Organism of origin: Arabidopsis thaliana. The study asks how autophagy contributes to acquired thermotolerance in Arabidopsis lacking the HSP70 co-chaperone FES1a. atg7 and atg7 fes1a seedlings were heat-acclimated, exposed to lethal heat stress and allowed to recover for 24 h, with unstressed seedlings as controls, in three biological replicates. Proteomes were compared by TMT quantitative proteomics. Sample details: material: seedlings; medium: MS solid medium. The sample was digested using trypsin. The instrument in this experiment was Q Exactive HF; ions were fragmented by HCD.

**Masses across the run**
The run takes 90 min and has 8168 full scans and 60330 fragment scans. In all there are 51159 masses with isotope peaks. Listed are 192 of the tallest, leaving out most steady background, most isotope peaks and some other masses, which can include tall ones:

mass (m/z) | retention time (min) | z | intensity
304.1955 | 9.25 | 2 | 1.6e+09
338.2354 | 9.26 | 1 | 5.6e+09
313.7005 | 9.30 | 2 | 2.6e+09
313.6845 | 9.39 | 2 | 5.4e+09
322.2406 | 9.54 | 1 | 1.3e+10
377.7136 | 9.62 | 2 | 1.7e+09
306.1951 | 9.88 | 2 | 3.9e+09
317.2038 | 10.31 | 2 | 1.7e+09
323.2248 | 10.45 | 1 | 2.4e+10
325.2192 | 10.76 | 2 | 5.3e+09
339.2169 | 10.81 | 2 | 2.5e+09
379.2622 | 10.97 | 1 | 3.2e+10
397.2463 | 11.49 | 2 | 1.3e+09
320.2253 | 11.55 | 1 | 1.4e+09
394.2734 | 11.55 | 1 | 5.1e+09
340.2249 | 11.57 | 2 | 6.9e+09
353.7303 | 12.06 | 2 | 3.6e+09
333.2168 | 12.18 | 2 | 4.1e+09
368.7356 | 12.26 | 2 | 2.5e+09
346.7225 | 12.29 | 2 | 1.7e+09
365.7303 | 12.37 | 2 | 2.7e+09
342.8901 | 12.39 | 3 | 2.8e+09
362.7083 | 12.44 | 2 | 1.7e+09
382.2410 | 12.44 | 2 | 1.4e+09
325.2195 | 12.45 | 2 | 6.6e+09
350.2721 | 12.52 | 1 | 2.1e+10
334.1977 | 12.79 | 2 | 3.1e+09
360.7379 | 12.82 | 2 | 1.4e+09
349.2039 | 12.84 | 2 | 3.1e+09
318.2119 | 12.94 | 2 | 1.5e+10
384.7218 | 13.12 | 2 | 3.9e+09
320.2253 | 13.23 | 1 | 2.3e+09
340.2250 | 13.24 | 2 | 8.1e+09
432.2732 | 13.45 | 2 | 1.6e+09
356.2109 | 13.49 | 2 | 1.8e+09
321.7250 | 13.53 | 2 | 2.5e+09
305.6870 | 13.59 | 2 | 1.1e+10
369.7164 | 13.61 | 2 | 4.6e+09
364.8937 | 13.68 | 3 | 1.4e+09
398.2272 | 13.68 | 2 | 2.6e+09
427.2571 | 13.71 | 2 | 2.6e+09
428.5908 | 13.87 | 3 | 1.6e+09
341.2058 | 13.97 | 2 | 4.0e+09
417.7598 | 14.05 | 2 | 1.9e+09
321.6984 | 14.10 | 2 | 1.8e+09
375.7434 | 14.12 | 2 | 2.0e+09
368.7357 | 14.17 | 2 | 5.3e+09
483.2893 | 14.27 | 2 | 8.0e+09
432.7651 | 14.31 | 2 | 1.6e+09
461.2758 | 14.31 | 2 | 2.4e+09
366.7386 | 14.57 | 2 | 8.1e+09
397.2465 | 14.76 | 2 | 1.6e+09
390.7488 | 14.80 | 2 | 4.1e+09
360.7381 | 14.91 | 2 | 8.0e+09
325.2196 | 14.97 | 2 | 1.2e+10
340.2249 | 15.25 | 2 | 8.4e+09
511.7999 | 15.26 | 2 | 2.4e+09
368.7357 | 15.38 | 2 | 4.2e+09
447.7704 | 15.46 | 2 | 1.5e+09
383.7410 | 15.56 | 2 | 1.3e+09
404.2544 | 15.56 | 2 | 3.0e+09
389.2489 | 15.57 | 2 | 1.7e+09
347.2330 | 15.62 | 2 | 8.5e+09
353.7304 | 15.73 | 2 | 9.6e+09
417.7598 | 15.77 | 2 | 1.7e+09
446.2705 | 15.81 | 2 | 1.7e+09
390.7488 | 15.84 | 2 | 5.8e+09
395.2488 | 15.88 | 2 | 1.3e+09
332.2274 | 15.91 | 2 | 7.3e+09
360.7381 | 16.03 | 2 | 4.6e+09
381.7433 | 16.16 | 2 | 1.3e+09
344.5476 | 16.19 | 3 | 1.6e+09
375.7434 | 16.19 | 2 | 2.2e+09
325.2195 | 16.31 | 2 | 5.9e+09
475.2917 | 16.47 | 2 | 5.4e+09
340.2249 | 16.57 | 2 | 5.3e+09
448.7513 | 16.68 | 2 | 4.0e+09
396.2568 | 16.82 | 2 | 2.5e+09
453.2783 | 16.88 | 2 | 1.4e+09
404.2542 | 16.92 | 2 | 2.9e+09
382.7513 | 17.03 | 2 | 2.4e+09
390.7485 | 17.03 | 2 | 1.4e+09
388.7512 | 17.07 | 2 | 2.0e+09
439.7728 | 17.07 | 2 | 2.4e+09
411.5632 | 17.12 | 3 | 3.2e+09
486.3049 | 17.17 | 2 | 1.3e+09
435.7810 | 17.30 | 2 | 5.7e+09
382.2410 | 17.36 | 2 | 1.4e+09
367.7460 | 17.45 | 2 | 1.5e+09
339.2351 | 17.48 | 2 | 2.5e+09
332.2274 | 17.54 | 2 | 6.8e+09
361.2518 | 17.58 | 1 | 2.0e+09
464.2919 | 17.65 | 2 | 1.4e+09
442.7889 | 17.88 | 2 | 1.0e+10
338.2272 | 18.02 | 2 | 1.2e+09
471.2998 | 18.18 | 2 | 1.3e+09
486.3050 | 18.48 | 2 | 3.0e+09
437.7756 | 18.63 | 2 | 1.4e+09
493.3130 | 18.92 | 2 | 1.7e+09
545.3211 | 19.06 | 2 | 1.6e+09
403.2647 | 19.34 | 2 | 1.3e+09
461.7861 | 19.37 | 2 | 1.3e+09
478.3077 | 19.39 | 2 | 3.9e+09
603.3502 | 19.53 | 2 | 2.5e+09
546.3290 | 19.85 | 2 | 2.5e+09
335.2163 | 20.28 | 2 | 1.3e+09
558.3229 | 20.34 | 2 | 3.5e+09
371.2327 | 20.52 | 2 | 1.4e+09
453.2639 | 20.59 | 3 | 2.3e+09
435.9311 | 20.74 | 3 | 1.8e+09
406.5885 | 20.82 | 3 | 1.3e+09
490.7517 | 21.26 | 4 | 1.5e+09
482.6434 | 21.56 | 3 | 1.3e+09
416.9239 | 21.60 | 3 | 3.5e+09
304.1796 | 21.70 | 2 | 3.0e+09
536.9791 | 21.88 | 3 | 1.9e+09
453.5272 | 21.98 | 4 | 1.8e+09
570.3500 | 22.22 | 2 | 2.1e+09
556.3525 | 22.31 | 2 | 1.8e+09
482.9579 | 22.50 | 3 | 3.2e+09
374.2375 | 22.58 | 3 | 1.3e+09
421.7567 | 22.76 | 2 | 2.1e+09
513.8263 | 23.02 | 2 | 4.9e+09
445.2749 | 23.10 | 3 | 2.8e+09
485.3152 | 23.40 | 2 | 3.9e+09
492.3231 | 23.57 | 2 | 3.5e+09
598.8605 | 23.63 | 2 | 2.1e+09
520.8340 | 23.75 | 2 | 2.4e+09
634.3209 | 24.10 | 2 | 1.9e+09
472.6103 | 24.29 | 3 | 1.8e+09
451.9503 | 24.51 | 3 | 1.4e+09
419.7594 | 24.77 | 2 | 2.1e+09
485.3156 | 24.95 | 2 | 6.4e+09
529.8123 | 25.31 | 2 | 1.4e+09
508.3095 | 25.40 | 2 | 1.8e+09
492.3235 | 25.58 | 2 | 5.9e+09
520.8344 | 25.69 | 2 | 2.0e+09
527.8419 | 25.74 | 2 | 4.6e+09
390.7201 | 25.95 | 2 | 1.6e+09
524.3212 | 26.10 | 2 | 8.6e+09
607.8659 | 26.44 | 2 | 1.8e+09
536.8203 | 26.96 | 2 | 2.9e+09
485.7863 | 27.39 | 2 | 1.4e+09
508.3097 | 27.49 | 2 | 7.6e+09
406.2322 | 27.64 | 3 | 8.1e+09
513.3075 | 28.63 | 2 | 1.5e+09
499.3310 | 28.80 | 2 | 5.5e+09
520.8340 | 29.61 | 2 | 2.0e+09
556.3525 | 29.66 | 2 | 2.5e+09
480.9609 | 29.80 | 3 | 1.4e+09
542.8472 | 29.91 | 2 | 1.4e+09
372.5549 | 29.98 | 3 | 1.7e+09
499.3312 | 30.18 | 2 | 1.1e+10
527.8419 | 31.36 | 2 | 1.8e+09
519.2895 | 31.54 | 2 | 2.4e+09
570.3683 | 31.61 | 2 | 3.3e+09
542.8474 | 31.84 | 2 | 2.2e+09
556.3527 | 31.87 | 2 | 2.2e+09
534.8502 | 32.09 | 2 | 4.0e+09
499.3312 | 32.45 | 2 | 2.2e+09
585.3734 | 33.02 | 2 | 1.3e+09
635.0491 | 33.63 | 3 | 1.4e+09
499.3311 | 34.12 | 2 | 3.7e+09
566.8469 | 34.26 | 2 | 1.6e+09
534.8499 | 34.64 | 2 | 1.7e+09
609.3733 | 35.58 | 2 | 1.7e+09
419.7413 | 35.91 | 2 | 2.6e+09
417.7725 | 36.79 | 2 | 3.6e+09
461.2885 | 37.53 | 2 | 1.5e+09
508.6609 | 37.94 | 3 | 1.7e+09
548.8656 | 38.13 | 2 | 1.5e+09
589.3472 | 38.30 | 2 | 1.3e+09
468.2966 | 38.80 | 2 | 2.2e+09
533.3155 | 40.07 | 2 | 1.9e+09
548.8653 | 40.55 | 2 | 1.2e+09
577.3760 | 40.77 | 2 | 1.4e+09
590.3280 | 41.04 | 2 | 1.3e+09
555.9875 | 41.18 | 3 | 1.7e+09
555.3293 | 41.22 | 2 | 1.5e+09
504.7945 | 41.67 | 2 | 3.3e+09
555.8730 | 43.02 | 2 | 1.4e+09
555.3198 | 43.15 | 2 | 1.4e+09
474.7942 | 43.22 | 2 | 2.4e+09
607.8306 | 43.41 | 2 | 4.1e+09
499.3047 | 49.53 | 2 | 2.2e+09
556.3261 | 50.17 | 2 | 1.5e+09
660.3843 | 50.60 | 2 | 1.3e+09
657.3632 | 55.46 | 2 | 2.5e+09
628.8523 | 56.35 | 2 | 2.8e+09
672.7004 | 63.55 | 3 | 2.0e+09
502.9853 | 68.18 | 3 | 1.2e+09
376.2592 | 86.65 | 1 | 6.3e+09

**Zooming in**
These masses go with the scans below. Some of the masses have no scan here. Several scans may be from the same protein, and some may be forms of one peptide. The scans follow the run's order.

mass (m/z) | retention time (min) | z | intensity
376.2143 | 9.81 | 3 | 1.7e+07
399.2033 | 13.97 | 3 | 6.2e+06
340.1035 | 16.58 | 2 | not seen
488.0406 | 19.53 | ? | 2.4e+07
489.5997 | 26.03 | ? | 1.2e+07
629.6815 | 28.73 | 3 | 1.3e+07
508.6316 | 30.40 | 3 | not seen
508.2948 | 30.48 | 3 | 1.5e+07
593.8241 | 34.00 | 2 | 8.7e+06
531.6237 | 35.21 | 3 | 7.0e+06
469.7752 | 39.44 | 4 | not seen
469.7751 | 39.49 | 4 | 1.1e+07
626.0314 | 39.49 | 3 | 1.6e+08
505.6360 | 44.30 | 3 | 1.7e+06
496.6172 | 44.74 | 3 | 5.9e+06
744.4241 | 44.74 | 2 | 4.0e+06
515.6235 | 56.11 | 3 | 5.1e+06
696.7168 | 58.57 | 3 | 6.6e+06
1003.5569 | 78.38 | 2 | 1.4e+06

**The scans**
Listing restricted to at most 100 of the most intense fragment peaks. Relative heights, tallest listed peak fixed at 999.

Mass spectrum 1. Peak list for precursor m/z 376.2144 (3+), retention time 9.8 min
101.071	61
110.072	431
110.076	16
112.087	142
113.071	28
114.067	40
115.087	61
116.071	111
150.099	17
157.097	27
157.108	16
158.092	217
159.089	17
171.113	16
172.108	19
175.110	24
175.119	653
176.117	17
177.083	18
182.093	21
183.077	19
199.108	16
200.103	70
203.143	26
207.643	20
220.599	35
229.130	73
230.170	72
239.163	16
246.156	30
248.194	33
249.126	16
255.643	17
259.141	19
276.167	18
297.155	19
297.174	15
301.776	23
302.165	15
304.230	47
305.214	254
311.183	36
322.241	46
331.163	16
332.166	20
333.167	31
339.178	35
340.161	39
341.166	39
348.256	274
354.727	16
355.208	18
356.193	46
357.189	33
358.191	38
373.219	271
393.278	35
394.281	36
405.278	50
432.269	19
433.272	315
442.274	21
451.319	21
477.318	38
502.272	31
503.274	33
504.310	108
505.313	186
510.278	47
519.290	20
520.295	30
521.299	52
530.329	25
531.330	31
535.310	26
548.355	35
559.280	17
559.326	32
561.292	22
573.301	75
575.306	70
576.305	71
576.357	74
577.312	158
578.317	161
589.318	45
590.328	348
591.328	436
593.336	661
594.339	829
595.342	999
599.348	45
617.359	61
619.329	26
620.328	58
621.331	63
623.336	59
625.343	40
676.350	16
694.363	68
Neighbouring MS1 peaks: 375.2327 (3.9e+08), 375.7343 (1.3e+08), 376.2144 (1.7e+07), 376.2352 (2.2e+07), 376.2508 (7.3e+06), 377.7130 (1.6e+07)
Hits:
#1 [+304.2071]-QPSHPTR (prob. 99%)
From: V-type proton ATPase subunit H (VHA-H, Q9LX65)
What each peak is: Imm-Q 101.071, Imm-H 110.072, Imm-R-NH3 112.087, y1-H2O 157.108, y1-NH3 158.092, y1 175.119, y4(2+) 255.643, y2-NH3 259.141, y2 276.167, intact tag 305.214, y3-H2O 355.208, y3-NH3 356.193, y3 373.219, a1 405.278, b1 433.272, y4 510.278, b2 530.329, b3-H2O 599.348, b3 617.359, y6-H2O 676.350, y6 694.363

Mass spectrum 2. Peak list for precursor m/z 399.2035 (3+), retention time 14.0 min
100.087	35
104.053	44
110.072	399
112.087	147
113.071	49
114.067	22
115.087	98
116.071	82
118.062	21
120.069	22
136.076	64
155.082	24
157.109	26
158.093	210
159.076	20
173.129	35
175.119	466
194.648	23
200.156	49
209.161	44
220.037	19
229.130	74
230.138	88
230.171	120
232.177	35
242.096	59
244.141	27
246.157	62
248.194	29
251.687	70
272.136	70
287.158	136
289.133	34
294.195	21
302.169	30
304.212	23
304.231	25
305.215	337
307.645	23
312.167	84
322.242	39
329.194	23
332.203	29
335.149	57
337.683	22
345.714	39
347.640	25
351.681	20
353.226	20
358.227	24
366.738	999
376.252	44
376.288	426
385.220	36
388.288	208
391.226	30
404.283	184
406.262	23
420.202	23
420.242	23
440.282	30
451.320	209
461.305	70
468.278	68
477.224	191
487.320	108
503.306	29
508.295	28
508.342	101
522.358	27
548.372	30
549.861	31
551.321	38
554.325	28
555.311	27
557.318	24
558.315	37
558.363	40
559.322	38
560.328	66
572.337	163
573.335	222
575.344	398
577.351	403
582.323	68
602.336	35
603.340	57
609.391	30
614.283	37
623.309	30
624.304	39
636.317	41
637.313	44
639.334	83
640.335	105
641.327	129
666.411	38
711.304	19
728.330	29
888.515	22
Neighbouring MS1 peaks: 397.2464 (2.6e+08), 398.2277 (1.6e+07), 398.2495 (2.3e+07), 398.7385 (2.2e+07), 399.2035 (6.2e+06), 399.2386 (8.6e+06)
Hits:
#1 [+304.2071]-YNHGNMR (prob. 98%)
From: Nucleoporin (AXX17_At4g44080, A0A178UWW7)
What each peak is: Imm-M 104.053, Imm-H 110.072, Imm-R-NH3 112.087, Imm-Y 136.076, y1-H2O 157.109, y1-NH3 158.093, y1 175.119, y2-NH3 289.133, intact tag 305.215, y5(2+) 307.645, b3-NH3(2+) 351.681, y3 420.202, a1 440.282, b1 468.278, y4 477.224, a2 554.325, b2 582.323, y5 614.283, y6-NH3 711.304, y6 728.330

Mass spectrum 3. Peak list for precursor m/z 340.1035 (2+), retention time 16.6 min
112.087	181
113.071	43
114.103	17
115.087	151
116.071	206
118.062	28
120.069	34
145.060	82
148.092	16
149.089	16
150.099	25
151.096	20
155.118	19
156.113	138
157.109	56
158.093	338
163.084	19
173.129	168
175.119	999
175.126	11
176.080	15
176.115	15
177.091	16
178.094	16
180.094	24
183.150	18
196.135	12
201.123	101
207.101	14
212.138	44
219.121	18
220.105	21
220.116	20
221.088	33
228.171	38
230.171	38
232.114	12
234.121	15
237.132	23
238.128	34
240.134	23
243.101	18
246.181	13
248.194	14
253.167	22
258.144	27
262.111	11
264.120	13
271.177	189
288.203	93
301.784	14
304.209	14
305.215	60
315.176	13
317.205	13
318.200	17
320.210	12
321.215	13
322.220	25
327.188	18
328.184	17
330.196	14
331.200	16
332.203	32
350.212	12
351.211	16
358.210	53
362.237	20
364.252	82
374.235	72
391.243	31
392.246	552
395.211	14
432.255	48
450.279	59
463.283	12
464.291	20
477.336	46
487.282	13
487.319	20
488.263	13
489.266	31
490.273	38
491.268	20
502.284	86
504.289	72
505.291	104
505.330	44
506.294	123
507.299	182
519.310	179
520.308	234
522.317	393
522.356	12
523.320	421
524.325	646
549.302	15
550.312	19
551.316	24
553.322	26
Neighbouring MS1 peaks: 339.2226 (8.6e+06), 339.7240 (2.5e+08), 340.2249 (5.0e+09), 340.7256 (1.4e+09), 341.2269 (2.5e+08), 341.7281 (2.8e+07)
Hits: unknown

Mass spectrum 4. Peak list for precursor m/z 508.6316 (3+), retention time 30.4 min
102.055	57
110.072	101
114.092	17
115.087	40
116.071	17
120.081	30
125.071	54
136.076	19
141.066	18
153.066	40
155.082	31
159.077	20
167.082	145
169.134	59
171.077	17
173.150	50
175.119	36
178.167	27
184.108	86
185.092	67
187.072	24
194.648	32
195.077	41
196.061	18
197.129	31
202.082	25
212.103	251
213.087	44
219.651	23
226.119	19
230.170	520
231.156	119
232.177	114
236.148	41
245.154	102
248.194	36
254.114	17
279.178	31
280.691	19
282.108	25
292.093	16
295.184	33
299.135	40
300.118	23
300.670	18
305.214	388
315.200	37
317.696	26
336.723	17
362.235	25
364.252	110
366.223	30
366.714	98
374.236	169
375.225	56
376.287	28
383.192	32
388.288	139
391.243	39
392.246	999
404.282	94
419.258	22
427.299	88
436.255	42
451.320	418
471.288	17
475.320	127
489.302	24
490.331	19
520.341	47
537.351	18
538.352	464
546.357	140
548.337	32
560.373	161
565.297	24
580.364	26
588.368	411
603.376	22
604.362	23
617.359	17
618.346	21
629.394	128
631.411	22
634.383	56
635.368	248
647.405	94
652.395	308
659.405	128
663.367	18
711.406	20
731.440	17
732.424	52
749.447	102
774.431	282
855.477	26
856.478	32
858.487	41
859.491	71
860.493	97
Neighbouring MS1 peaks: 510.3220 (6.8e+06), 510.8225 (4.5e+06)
Hits:
#1 [+304.2071]-SPVADPNSK[+304.2071] picked at isotope +1 (prob. 99%)
From: FGGY carbohydrate kinase domain-containing protein (C24_LOCUS19723, A0A5S9XZF4)
What each peak is: internal AD-CO 159.077, internal PV-CO 169.134, internal PN-CO 184.108, internal DP-CO 185.092, internal AD 187.072, internal PV 197.129, internal NS 202.082, internal PN 212.103, internal DP 213.087, internal PNS 299.135, intact tag 305.214, y3-H2O(2+) 317.696, a1 364.252, y4-H2O(2+) 366.223, y4-NH3(2+) 366.714, y4(2+) 375.225, internal PVAD 383.192, b1 392.246, y1 451.320, b2-H2O 471.288, b2 489.302, y2-H2O 520.341, y2 538.352, a3 560.373, b3 588.368, a4 631.411, y3-H2O 634.383, y3-NH3 635.368, y3 652.395, b4 659.405, y4-H2O 731.440, y4-NH3 732.424, y4 749.447, b5 774.431

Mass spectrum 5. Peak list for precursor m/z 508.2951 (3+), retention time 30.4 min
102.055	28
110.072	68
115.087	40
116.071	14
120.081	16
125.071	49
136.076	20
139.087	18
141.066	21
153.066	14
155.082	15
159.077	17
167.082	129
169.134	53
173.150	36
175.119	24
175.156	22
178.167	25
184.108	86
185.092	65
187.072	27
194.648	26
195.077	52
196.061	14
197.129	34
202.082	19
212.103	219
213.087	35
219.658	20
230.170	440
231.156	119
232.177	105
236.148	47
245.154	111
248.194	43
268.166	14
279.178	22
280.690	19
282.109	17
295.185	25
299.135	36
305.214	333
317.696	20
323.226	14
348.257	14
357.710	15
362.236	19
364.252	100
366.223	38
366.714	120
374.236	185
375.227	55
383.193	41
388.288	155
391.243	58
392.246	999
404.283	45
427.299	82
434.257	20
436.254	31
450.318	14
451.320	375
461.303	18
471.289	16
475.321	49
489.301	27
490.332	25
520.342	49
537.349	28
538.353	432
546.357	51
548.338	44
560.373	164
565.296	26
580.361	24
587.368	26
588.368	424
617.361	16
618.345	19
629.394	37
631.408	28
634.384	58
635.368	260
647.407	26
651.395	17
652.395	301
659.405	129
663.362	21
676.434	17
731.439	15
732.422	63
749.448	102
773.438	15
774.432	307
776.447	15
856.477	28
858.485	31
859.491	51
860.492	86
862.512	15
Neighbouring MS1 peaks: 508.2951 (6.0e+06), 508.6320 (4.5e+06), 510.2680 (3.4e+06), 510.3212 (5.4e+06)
Hits:
#1 [+304.2071]-SPVADPNSK[+304.2071] (prob. 99%)
From: FGGY carbohydrate kinase domain-containing protein (C24_LOCUS19723, A0A5S9XZF4)
What each peak is: internal AD-CO 159.077, internal PV-CO 169.134, internal PN-CO 184.108, internal DP-CO 185.092, internal AD 187.072, internal PV 197.129, internal NS 202.082, internal PN 212.103, internal DP 213.087, internal PVA 268.166, internal PNS 299.135, intact tag 305.214, y3-H2O(2+) 317.696, a1 364.252, y4-H2O(2+) 366.223, y4-NH3(2+) 366.714, y4(2+) 375.227, internal PVAD 383.193, b1 392.246, y1 451.320, a2 461.303, b2-H2O 471.289, b2 489.301, y2-H2O 520.342, y2 538.353, a3 560.373, b3 588.368, a4 631.408, y3-H2O 634.384, y3-NH3 635.368, y3 652.395, b4 659.405, y4-H2O 731.439, y4-NH3 732.422, y4 749.448, b5 774.432

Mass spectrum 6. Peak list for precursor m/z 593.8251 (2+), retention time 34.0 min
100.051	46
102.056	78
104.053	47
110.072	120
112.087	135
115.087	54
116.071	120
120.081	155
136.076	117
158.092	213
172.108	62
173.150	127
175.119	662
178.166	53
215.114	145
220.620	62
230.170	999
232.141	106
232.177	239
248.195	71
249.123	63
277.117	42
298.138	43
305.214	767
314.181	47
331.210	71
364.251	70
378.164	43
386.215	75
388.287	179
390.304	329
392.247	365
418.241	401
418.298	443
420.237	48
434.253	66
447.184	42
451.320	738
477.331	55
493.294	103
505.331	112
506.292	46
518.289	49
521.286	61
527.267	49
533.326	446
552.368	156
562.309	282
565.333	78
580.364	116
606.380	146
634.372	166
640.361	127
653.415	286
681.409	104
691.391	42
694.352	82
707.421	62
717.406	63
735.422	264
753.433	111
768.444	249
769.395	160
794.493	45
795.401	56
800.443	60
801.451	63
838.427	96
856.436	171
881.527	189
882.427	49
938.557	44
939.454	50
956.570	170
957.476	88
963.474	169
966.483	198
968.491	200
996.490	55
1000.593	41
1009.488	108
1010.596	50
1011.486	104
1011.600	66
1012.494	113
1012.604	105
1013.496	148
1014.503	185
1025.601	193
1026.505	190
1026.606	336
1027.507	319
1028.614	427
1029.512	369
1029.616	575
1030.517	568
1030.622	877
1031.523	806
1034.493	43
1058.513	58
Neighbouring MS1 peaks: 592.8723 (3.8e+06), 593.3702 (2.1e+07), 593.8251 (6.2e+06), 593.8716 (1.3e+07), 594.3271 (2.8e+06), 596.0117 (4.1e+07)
Hits:
#1 [+304.2071]-STFESVGR (prob. 99%)
From: Ras-related protein RABA5d (RABA5D, Q9SIP0)
What each peak is: Imm-E 102.056, Imm-R-NH3 112.087, Imm-F 120.081, y1-NH3 158.092, y1 175.119, y2-NH3 215.114, y2 232.141, intact tag 305.214, y3-NH3 314.181, y3 331.210, a1 364.251, b1 392.247, y4 418.241, b2 493.294, b3 640.361, y6 694.352, y7 795.401, b5-H2O 838.427, b5 856.436

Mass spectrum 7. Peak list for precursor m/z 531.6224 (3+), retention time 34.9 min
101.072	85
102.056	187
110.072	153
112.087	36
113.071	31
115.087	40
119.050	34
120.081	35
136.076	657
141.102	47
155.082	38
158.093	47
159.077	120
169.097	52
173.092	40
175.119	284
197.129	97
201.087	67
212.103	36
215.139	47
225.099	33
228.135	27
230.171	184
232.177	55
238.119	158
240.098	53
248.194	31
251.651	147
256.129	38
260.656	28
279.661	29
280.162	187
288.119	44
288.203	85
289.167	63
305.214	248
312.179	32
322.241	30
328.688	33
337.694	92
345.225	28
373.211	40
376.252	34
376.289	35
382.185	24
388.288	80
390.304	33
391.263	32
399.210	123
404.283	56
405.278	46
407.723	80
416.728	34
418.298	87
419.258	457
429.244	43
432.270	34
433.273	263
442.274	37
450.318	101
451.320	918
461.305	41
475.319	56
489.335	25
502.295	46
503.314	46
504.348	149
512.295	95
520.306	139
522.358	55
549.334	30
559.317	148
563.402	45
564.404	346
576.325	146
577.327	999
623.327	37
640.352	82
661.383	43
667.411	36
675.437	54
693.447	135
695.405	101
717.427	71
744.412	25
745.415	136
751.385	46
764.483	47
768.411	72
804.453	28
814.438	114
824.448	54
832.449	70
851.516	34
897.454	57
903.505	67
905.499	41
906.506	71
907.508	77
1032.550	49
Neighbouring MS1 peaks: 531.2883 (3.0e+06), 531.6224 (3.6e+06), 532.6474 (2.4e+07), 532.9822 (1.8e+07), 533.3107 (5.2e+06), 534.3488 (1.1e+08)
Hits:
#1 [+304.2071]-NLYEQQLSHR picked at isotope +1 (prob. 99%)
From: FGGY carbohydrate kinase domain-containing protein (C24_LOCUS19723, A0A5S9XZF4)
What each peak is: Imm-Q 101.072, Imm-E 102.056, Imm-H 110.072, Imm-R-NH3 112.087, Imm-Y 136.076, y1-NH3 158.093, y1 175.119, intact tag 305.214, y2 312.179, y3-NH3 382.185, a1 391.263, y3 399.210, b1 419.258, a2 504.348, y4 512.295, y5-NH3 623.327, y5 640.352, a3 667.411, b3 695.405, y6-NH3 751.385, y6 768.411, b4 824.448, y7 897.454

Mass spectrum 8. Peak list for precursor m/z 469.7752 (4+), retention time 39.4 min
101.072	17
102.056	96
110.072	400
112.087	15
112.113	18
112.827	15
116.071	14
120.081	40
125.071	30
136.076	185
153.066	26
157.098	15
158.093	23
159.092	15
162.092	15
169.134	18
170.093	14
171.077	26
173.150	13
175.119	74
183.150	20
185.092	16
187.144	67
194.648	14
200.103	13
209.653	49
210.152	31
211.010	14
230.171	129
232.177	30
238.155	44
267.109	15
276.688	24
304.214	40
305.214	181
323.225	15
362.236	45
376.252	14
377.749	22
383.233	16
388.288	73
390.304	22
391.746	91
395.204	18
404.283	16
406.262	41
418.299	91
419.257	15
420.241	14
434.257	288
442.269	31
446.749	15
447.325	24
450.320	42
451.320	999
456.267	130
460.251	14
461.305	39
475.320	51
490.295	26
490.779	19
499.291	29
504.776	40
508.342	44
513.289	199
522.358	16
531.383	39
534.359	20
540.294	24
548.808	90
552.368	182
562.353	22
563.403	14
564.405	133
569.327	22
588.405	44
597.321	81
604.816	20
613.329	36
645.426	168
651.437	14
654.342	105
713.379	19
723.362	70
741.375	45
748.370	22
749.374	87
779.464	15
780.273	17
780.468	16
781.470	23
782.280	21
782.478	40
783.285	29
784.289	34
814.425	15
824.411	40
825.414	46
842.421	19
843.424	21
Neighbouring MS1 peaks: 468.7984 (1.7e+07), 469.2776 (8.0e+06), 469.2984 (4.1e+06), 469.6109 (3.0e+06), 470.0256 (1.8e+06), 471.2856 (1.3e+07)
Hits:
#1 [+304.2071]-LINHENAEVTK[+304.2071] (prob. 99%)
From: V-type proton ATPase subunit H (VHA-H, Q9LX65)
What each peak is: Imm-E 102.056, Imm-H 110.072, internal HE 267.109, y2(2+) 276.688, intact tag 305.214, b4-NH3(2+) 383.233, a1 390.304, b4(2+) 391.746, b1 418.299, y1 451.320, b5(2+) 456.267, b6-NH3(2+) 504.776, b6(2+) 513.289, b2 531.383, y2-H2O 534.359, b7-NH3(2+) 540.294, b7(2+) 548.808, y2 552.368, b8-NH3(2+) 604.816, b8(2+) 613.329, b3 645.426, y3 651.437, b4 782.478

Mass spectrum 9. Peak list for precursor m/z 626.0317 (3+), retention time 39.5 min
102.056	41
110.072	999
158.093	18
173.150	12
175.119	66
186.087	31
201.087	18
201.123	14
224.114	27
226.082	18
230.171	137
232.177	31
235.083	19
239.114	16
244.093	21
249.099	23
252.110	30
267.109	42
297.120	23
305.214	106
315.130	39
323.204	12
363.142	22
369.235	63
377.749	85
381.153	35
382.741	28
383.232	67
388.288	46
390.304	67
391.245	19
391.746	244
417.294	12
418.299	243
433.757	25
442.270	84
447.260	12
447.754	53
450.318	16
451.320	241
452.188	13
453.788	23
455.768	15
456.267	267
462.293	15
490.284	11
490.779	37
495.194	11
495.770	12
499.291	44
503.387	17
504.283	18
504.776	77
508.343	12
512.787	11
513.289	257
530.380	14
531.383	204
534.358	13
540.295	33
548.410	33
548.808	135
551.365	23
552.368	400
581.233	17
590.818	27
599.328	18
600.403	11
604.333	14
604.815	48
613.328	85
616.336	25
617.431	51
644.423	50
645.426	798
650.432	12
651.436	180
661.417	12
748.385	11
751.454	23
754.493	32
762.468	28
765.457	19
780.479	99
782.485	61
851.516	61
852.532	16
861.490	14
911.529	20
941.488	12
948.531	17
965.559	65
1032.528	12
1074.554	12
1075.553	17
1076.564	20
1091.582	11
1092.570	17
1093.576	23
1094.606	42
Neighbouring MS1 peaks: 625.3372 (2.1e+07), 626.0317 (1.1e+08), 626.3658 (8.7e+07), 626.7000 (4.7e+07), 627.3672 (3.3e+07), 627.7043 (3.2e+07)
Same neutral mass as scan 8, in a different charge state and at about the same time. The peaks in common include scan 8's b4(2+), b5(2+), b6(2+), b7(2+), b8(2+), y1, y2 and y3.
Hits:
#1 [+304.2071]-LINHENAEVTK[+304.2071] (prob. 99%)
From: V-type proton ATPase subunit H (VHA-H, Q9LX65)
What each peak is: Imm-E 102.056, Imm-H 110.072, internal NA-CO 158.093, internal NA 186.087, internal AE 201.087, internal VT 201.123, internal NH-CO 224.114, internal EN-H2O 226.082, internal HE-CO 239.114, internal EN 244.093, internal HE-H2O 249.099, internal NH 252.110, internal HE 267.109, internal ENA-H2O 297.120, intact tag 305.214, internal ENA 315.130, internal NHE-H2O 363.142, internal NHE 381.153, b4-H2O(2+) 382.741, b4-NH3(2+) 383.232, a1 390.304, b4(2+) 391.746, b1 418.299, b5-H2O(2+) 447.260, b5-NH3(2+) 447.754, y1 451.320, internal HENA 452.188, b5(2+) 456.267, internal NHEN 495.194, a2 503.387, b6-H2O(2+) 504.283, b6-NH3(2+) 504.776, b6(2+) 513.289, b2 531.383, y2-H2O 534.358, b7-NH3(2+) 540.295, b7(2+) 548.808, y2 552.368, b8-NH3(2+) 604.815, b8(2+) 613.328, y8(2+) 616.336, a3 617.431, b3 645.426, y3 651.436, a4 754.493, y4-H2O 762.468, b4-NH3 765.457, y4 780.479, b4 782.485, y5 851.516, b5 911.529, y6-NH3 948.531, y6 965.559, y7 1094.606

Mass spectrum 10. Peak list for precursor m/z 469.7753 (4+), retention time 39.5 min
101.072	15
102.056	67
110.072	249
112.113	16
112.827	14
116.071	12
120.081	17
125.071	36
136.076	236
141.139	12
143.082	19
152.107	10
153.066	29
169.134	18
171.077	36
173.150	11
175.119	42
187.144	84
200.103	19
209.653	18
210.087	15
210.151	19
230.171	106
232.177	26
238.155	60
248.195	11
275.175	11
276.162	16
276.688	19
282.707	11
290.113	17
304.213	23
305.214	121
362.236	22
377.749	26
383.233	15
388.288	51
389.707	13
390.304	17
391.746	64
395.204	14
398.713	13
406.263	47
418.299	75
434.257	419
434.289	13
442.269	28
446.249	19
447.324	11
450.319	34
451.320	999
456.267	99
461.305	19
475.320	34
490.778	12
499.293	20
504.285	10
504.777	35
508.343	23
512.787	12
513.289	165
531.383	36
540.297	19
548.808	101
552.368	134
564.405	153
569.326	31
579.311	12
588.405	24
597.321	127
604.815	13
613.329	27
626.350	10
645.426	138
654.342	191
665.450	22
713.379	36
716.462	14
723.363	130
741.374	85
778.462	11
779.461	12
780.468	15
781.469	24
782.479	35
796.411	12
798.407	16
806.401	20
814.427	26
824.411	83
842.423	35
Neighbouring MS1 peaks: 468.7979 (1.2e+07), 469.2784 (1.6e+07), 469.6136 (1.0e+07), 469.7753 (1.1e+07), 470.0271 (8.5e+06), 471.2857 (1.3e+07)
Same precursor as scan 8 and at about the same time. Shared peaks include scan 8's b4(2+), b5(2+), b6(2+), b7(2+), b8(2+), y1, y2 and y2(2+).
Hits:
#1 [+304.2071]-LINHENAEVTK[+304.2071] (prob. 99%)
From: V-type proton ATPase subunit H (VHA-H, Q9LX65)
What each peak is: Imm-E 102.056, Imm-H 110.072, y2(2+) 276.688, intact tag 305.214, b4-NH3(2+) 383.233, a1 390.304, b4(2+) 391.746, b1 418.299, y1-NH3 434.289, y1 451.320, b5(2+) 456.267, b6-H2O(2+) 504.285, b6-NH3(2+) 504.777, b6(2+) 513.289, b2 531.383, b7-NH3(2+) 540.297, b7(2+) 548.808, y2 552.368, b8-NH3(2+) 604.815, b8(2+) 613.329, b3 645.426, b4 782.479

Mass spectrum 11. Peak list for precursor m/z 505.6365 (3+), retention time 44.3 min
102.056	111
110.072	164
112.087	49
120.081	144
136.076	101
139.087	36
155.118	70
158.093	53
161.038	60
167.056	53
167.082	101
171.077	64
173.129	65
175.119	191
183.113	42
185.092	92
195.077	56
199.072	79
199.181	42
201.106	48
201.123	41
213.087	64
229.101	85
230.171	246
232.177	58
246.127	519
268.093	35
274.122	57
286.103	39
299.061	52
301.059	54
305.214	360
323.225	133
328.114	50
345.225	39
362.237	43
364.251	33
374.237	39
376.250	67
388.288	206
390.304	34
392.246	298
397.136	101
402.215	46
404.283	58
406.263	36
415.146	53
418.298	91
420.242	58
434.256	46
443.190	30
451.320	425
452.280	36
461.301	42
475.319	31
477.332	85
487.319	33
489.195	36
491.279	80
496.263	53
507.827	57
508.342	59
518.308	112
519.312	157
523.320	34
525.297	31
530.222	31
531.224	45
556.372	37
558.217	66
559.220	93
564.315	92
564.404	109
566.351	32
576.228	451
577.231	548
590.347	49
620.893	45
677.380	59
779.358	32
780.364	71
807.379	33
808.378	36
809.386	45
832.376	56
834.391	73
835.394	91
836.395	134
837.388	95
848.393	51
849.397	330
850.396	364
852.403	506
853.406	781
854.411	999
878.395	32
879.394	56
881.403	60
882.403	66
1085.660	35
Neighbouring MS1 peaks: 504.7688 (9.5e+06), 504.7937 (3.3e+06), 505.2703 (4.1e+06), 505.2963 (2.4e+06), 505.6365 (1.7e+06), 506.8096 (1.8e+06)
Hits: no confident match

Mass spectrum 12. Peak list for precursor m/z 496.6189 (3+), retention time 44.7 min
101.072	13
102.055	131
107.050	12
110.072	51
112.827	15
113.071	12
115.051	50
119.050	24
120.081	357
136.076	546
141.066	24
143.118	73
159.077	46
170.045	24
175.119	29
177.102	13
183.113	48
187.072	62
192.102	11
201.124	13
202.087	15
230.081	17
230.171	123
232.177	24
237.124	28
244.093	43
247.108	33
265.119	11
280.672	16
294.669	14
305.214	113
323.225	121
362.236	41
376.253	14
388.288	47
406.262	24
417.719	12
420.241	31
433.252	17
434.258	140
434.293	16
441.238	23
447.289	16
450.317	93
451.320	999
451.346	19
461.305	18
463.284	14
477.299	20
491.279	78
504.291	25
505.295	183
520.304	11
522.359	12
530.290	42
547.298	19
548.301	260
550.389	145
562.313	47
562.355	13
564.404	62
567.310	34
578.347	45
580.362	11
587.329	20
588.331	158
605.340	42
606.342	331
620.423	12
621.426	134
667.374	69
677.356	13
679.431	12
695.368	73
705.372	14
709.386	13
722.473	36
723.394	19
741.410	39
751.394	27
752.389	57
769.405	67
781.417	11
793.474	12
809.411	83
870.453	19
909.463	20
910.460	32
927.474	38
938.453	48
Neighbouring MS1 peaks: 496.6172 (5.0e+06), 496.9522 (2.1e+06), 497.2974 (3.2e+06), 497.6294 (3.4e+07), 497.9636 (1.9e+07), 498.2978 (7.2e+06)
Hits:
#1 [+304.2071]-GEGFGGEVK[+304.2071] (prob. 99%)
From: Glutamyl-tRNA(Gln) amidotransferase subunit A, chloroplastic/mitochondrial (GATA, Q9LI77)
What each peak is: Imm-E 102.055, Imm-F 120.081, internal GGE 244.093, intact tag 305.214, b1 362.236, y1-NH3 434.293, y1 451.320, a2 463.284, b2 491.279, a3 520.304, b3-H2O 530.290, b3 548.301, y2 550.389, a4 667.374, b4-H2O 677.356, y3 679.431, b4 695.368, b5 752.389, a6 781.417, y5 793.474, b6 809.411, a7 910.460, b7 938.453

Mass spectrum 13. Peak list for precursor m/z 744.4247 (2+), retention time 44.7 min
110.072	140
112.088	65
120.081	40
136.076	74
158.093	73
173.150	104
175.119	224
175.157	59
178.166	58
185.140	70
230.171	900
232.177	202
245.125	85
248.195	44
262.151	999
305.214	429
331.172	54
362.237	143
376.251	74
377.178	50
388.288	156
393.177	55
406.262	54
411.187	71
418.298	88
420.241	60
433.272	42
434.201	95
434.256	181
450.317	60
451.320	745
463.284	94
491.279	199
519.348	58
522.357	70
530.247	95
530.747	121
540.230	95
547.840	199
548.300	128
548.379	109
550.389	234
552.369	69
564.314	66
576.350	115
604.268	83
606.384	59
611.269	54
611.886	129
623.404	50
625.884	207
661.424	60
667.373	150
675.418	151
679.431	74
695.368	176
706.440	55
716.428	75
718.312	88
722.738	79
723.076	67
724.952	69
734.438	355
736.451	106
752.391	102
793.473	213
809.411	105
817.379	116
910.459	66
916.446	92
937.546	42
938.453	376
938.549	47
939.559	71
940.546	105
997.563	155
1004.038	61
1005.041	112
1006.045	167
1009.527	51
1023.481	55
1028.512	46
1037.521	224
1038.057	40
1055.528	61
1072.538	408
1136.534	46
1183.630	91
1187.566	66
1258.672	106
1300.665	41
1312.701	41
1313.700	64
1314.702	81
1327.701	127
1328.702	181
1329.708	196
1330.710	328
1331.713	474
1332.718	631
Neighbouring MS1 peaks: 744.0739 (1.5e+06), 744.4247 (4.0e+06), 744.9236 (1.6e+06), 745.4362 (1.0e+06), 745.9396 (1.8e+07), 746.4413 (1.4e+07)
The same neutral mass as scan 12, at another charge and at about the same time. Recurring here: that scan's b4, b5, b6, b7, y1, y2, y3 and y5.
Hits:
#1 [+304.2071]-GEGFGGEVK[+304.2071] (prob. 99%)
From: Glutamyl-tRNA(Gln) amidotransferase subunit A, chloroplastic/mitochondrial (GATA, Q9LI77)
What each peak is: Imm-F 120.081, intact tag 305.214, b1 362.237, y1 451.320, a2 463.284, b2 491.279, b3 548.300, y2 550.389, y3-H2O 661.424, a4 667.373, y3 679.431, b4 695.368, y4 736.451, b5 752.391, y5 793.473, b6 809.411, a7 910.459, b7 938.453, y6 940.546, y7 997.563, a8 1009.527, b8 1037.521

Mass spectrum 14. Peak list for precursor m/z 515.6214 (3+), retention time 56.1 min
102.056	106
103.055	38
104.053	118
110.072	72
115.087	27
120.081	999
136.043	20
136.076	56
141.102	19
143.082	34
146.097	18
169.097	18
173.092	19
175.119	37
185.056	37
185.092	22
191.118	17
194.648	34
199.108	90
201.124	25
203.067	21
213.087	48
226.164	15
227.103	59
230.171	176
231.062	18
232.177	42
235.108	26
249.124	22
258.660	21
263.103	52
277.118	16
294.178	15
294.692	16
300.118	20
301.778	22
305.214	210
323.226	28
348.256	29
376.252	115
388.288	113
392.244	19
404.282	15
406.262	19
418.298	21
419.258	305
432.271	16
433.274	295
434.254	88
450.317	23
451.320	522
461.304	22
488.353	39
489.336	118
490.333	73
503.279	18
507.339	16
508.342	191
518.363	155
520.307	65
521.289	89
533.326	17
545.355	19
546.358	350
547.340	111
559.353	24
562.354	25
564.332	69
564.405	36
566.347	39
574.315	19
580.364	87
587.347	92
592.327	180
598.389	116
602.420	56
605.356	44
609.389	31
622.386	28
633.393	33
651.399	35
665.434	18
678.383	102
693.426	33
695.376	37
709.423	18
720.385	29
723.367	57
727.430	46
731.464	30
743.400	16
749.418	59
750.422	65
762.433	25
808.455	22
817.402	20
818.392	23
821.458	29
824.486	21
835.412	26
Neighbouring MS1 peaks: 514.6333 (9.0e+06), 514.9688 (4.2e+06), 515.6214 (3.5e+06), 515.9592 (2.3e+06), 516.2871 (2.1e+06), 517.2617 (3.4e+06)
Hits:
#1 [+304.2071]-AGLFDDNGK[+304.2071] (prob. 99%)
From: FGGY carbohydrate kinase domain-containing protein (C24_LOCUS19723, A0A5S9XZF4)
What each peak is: Imm-F 120.081, internal DD-CO 203.067, y1(2+) 226.164, internal DD 231.062, internal FD-CO 235.108, internal FD 263.103, intact tag 305.214, a1 348.256, b1 376.252, b2 433.274, y1 451.320, y2-H2O 490.333, y2 508.342, a3 518.363, b3 546.358, y3-NH3 605.356, y3 622.386, a4 665.434, b4 693.426, y4-NH3 720.385, b5 808.455, y5-NH3 835.412

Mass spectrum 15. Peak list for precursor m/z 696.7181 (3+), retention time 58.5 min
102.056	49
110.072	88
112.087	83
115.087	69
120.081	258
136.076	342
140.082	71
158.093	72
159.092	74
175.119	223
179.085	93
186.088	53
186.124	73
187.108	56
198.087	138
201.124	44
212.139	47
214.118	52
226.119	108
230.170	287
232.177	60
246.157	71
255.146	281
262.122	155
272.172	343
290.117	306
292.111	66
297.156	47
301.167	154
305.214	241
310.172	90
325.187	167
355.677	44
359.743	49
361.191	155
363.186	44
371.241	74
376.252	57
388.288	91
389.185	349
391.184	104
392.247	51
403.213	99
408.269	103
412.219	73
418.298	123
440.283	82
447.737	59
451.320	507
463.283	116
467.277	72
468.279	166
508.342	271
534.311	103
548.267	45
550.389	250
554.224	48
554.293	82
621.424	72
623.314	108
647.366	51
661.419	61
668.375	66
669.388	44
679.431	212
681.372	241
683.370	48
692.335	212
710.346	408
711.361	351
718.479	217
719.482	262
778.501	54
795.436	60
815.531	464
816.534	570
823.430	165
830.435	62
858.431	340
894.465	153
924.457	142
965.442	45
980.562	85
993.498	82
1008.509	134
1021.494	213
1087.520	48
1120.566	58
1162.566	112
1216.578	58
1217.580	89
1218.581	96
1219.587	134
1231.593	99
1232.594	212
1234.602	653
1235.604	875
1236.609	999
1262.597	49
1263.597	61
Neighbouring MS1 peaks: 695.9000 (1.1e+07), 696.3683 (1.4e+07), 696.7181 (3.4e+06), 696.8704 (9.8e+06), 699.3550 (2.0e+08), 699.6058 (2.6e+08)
Hits:
#1 [+304.2071]-SAC[+57.0215]SLANVSDVEVK[+304.2071] picked at isotope +1 (prob. 99%)
From: FGGY carbohydrate kinase domain-containing protein (C24_LOCUS19723, A0A5S9XZF4)
What each peak is: Imm-E 102.056, intact tag 305.214, b1 392.247, y1 451.320, b2 463.283, y2 550.389, b3 623.314, y3-H2O 661.419, y3 679.431, b4-H2O 692.335, b4 710.346, y4 778.501, a5 795.436, b5 823.430, b6 894.465, y6 980.562, b7 1008.509

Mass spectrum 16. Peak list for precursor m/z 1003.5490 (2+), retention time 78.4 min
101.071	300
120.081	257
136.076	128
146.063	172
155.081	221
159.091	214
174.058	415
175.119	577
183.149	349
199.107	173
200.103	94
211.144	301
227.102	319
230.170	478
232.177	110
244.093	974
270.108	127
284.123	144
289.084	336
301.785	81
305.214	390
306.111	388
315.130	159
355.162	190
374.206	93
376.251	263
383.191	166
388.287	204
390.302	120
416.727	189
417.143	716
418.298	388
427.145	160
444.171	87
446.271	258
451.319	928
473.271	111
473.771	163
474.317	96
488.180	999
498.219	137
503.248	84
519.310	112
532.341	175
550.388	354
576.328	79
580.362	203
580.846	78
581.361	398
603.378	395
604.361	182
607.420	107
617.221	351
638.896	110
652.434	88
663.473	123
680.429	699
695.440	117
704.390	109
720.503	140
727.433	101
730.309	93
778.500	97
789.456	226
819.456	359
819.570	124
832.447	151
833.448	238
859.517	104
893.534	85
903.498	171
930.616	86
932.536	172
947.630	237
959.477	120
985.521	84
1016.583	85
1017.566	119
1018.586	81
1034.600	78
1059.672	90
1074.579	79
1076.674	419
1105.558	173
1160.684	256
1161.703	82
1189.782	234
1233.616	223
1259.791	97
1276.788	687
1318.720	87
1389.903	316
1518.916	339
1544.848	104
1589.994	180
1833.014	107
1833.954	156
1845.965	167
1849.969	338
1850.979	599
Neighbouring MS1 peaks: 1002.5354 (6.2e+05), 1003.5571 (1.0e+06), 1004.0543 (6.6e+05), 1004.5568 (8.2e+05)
Hits:
#1 [+42.0106]-MDQAELSIEQVLK[+304.2071]R (prob. 99%)
From: V-type proton ATPase subunit H (VHA-H, Q9LX65)
What each peak is: Imm-Q 101.071, a1 146.063, b1 174.058, y1 175.119, b2 289.084, intact tag 305.214, internal DQA 315.130, b3 417.143, internal DQAE 444.171, b4 488.180, y2 607.420, b5 617.221, y8(2+) 638.896, y9(2+) 695.440, y3 720.503, b6 730.309, y4 819.570, y12(2+) 859.517, y5 947.630, y6 1076.674, y8 1276.788, y10 1518.916

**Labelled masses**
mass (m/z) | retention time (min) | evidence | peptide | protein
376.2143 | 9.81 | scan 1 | [+304.2071]-QPSHPTR | VHA-H
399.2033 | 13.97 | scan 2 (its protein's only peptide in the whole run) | [+304.2071]-YNHGNMR | Nucleoporin (A0A178UWW7) (rests on one peptide)
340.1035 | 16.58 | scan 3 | unlabelled | -
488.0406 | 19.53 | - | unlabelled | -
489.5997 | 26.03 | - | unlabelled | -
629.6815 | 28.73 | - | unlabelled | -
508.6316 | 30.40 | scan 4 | [+304.2071]-SPVADPNSK[+304.2071] picked at isotope +1 | FGGY carbohydrate kinase domain-containing protein (A0A5S9XZF4)
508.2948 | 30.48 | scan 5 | [+304.2071]-SPVADPNSK[+304.2071] | FGGY carbohydrate kinase domain-containing protein (A0A5S9XZF4)
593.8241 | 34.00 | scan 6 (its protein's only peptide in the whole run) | [+304.2071]-STFESVGR | RABA5D (rests on one peptide)
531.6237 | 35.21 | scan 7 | [+304.2071]-NLYEQQLSHR picked at isotope +1 | FGGY carbohydrate kinase domain-containing protein (A0A5S9XZF4)
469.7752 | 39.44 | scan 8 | [+304.2071]-LINHENAEVTK[+304.2071] | VHA-H
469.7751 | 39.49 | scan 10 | [+304.2071]-LINHENAEVTK[+304.2071] | VHA-H
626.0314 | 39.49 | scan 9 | [+304.2071]-LINHENAEVTK[+304.2071] | VHA-H
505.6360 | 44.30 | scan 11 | unlabelled | -
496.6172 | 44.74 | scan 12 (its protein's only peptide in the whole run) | [+304.2071]-GEGFGGEVK[+304.2071] | GATA (rests on one peptide)
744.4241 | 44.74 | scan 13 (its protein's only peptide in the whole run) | [+304.2071]-GEGFGGEVK[+304.2071] | GATA (rests on one peptide)
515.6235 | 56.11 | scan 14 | [+304.2071]-AGLFDDNGK[+304.2071] | FGGY carbohydrate kinase domain-containing protein (A0A5S9XZF4)
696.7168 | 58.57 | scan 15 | [+304.2071]-SAC[+57.0215]SLANVSDVEVK[+304.2071] picked at isotope +1 | FGGY carbohydrate kinase domain-containing protein (A0A5S9XZF4)
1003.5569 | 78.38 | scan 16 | [+42.0106]-MDQAELSIEQVLK[+304.2071]R | VHA-H

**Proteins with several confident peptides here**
- Scans 1, 8, 9, 10 and 16: 3 peptides of V-type proton ATPase subunit H (VHA-H, Q9LX65). These scans cover residues 1-14, 164-170 and 410-420 of its 441 residues.
- Scans 4, 5, 7, 14 and 15: 4 peptides of FGGY carbohydrate kinase domain-containing protein (C24_LOCUS19723, A0A5S9XZF4). These scans cover residues 27-35, 70-83, 421-429 and 562-571 of its 579 residues.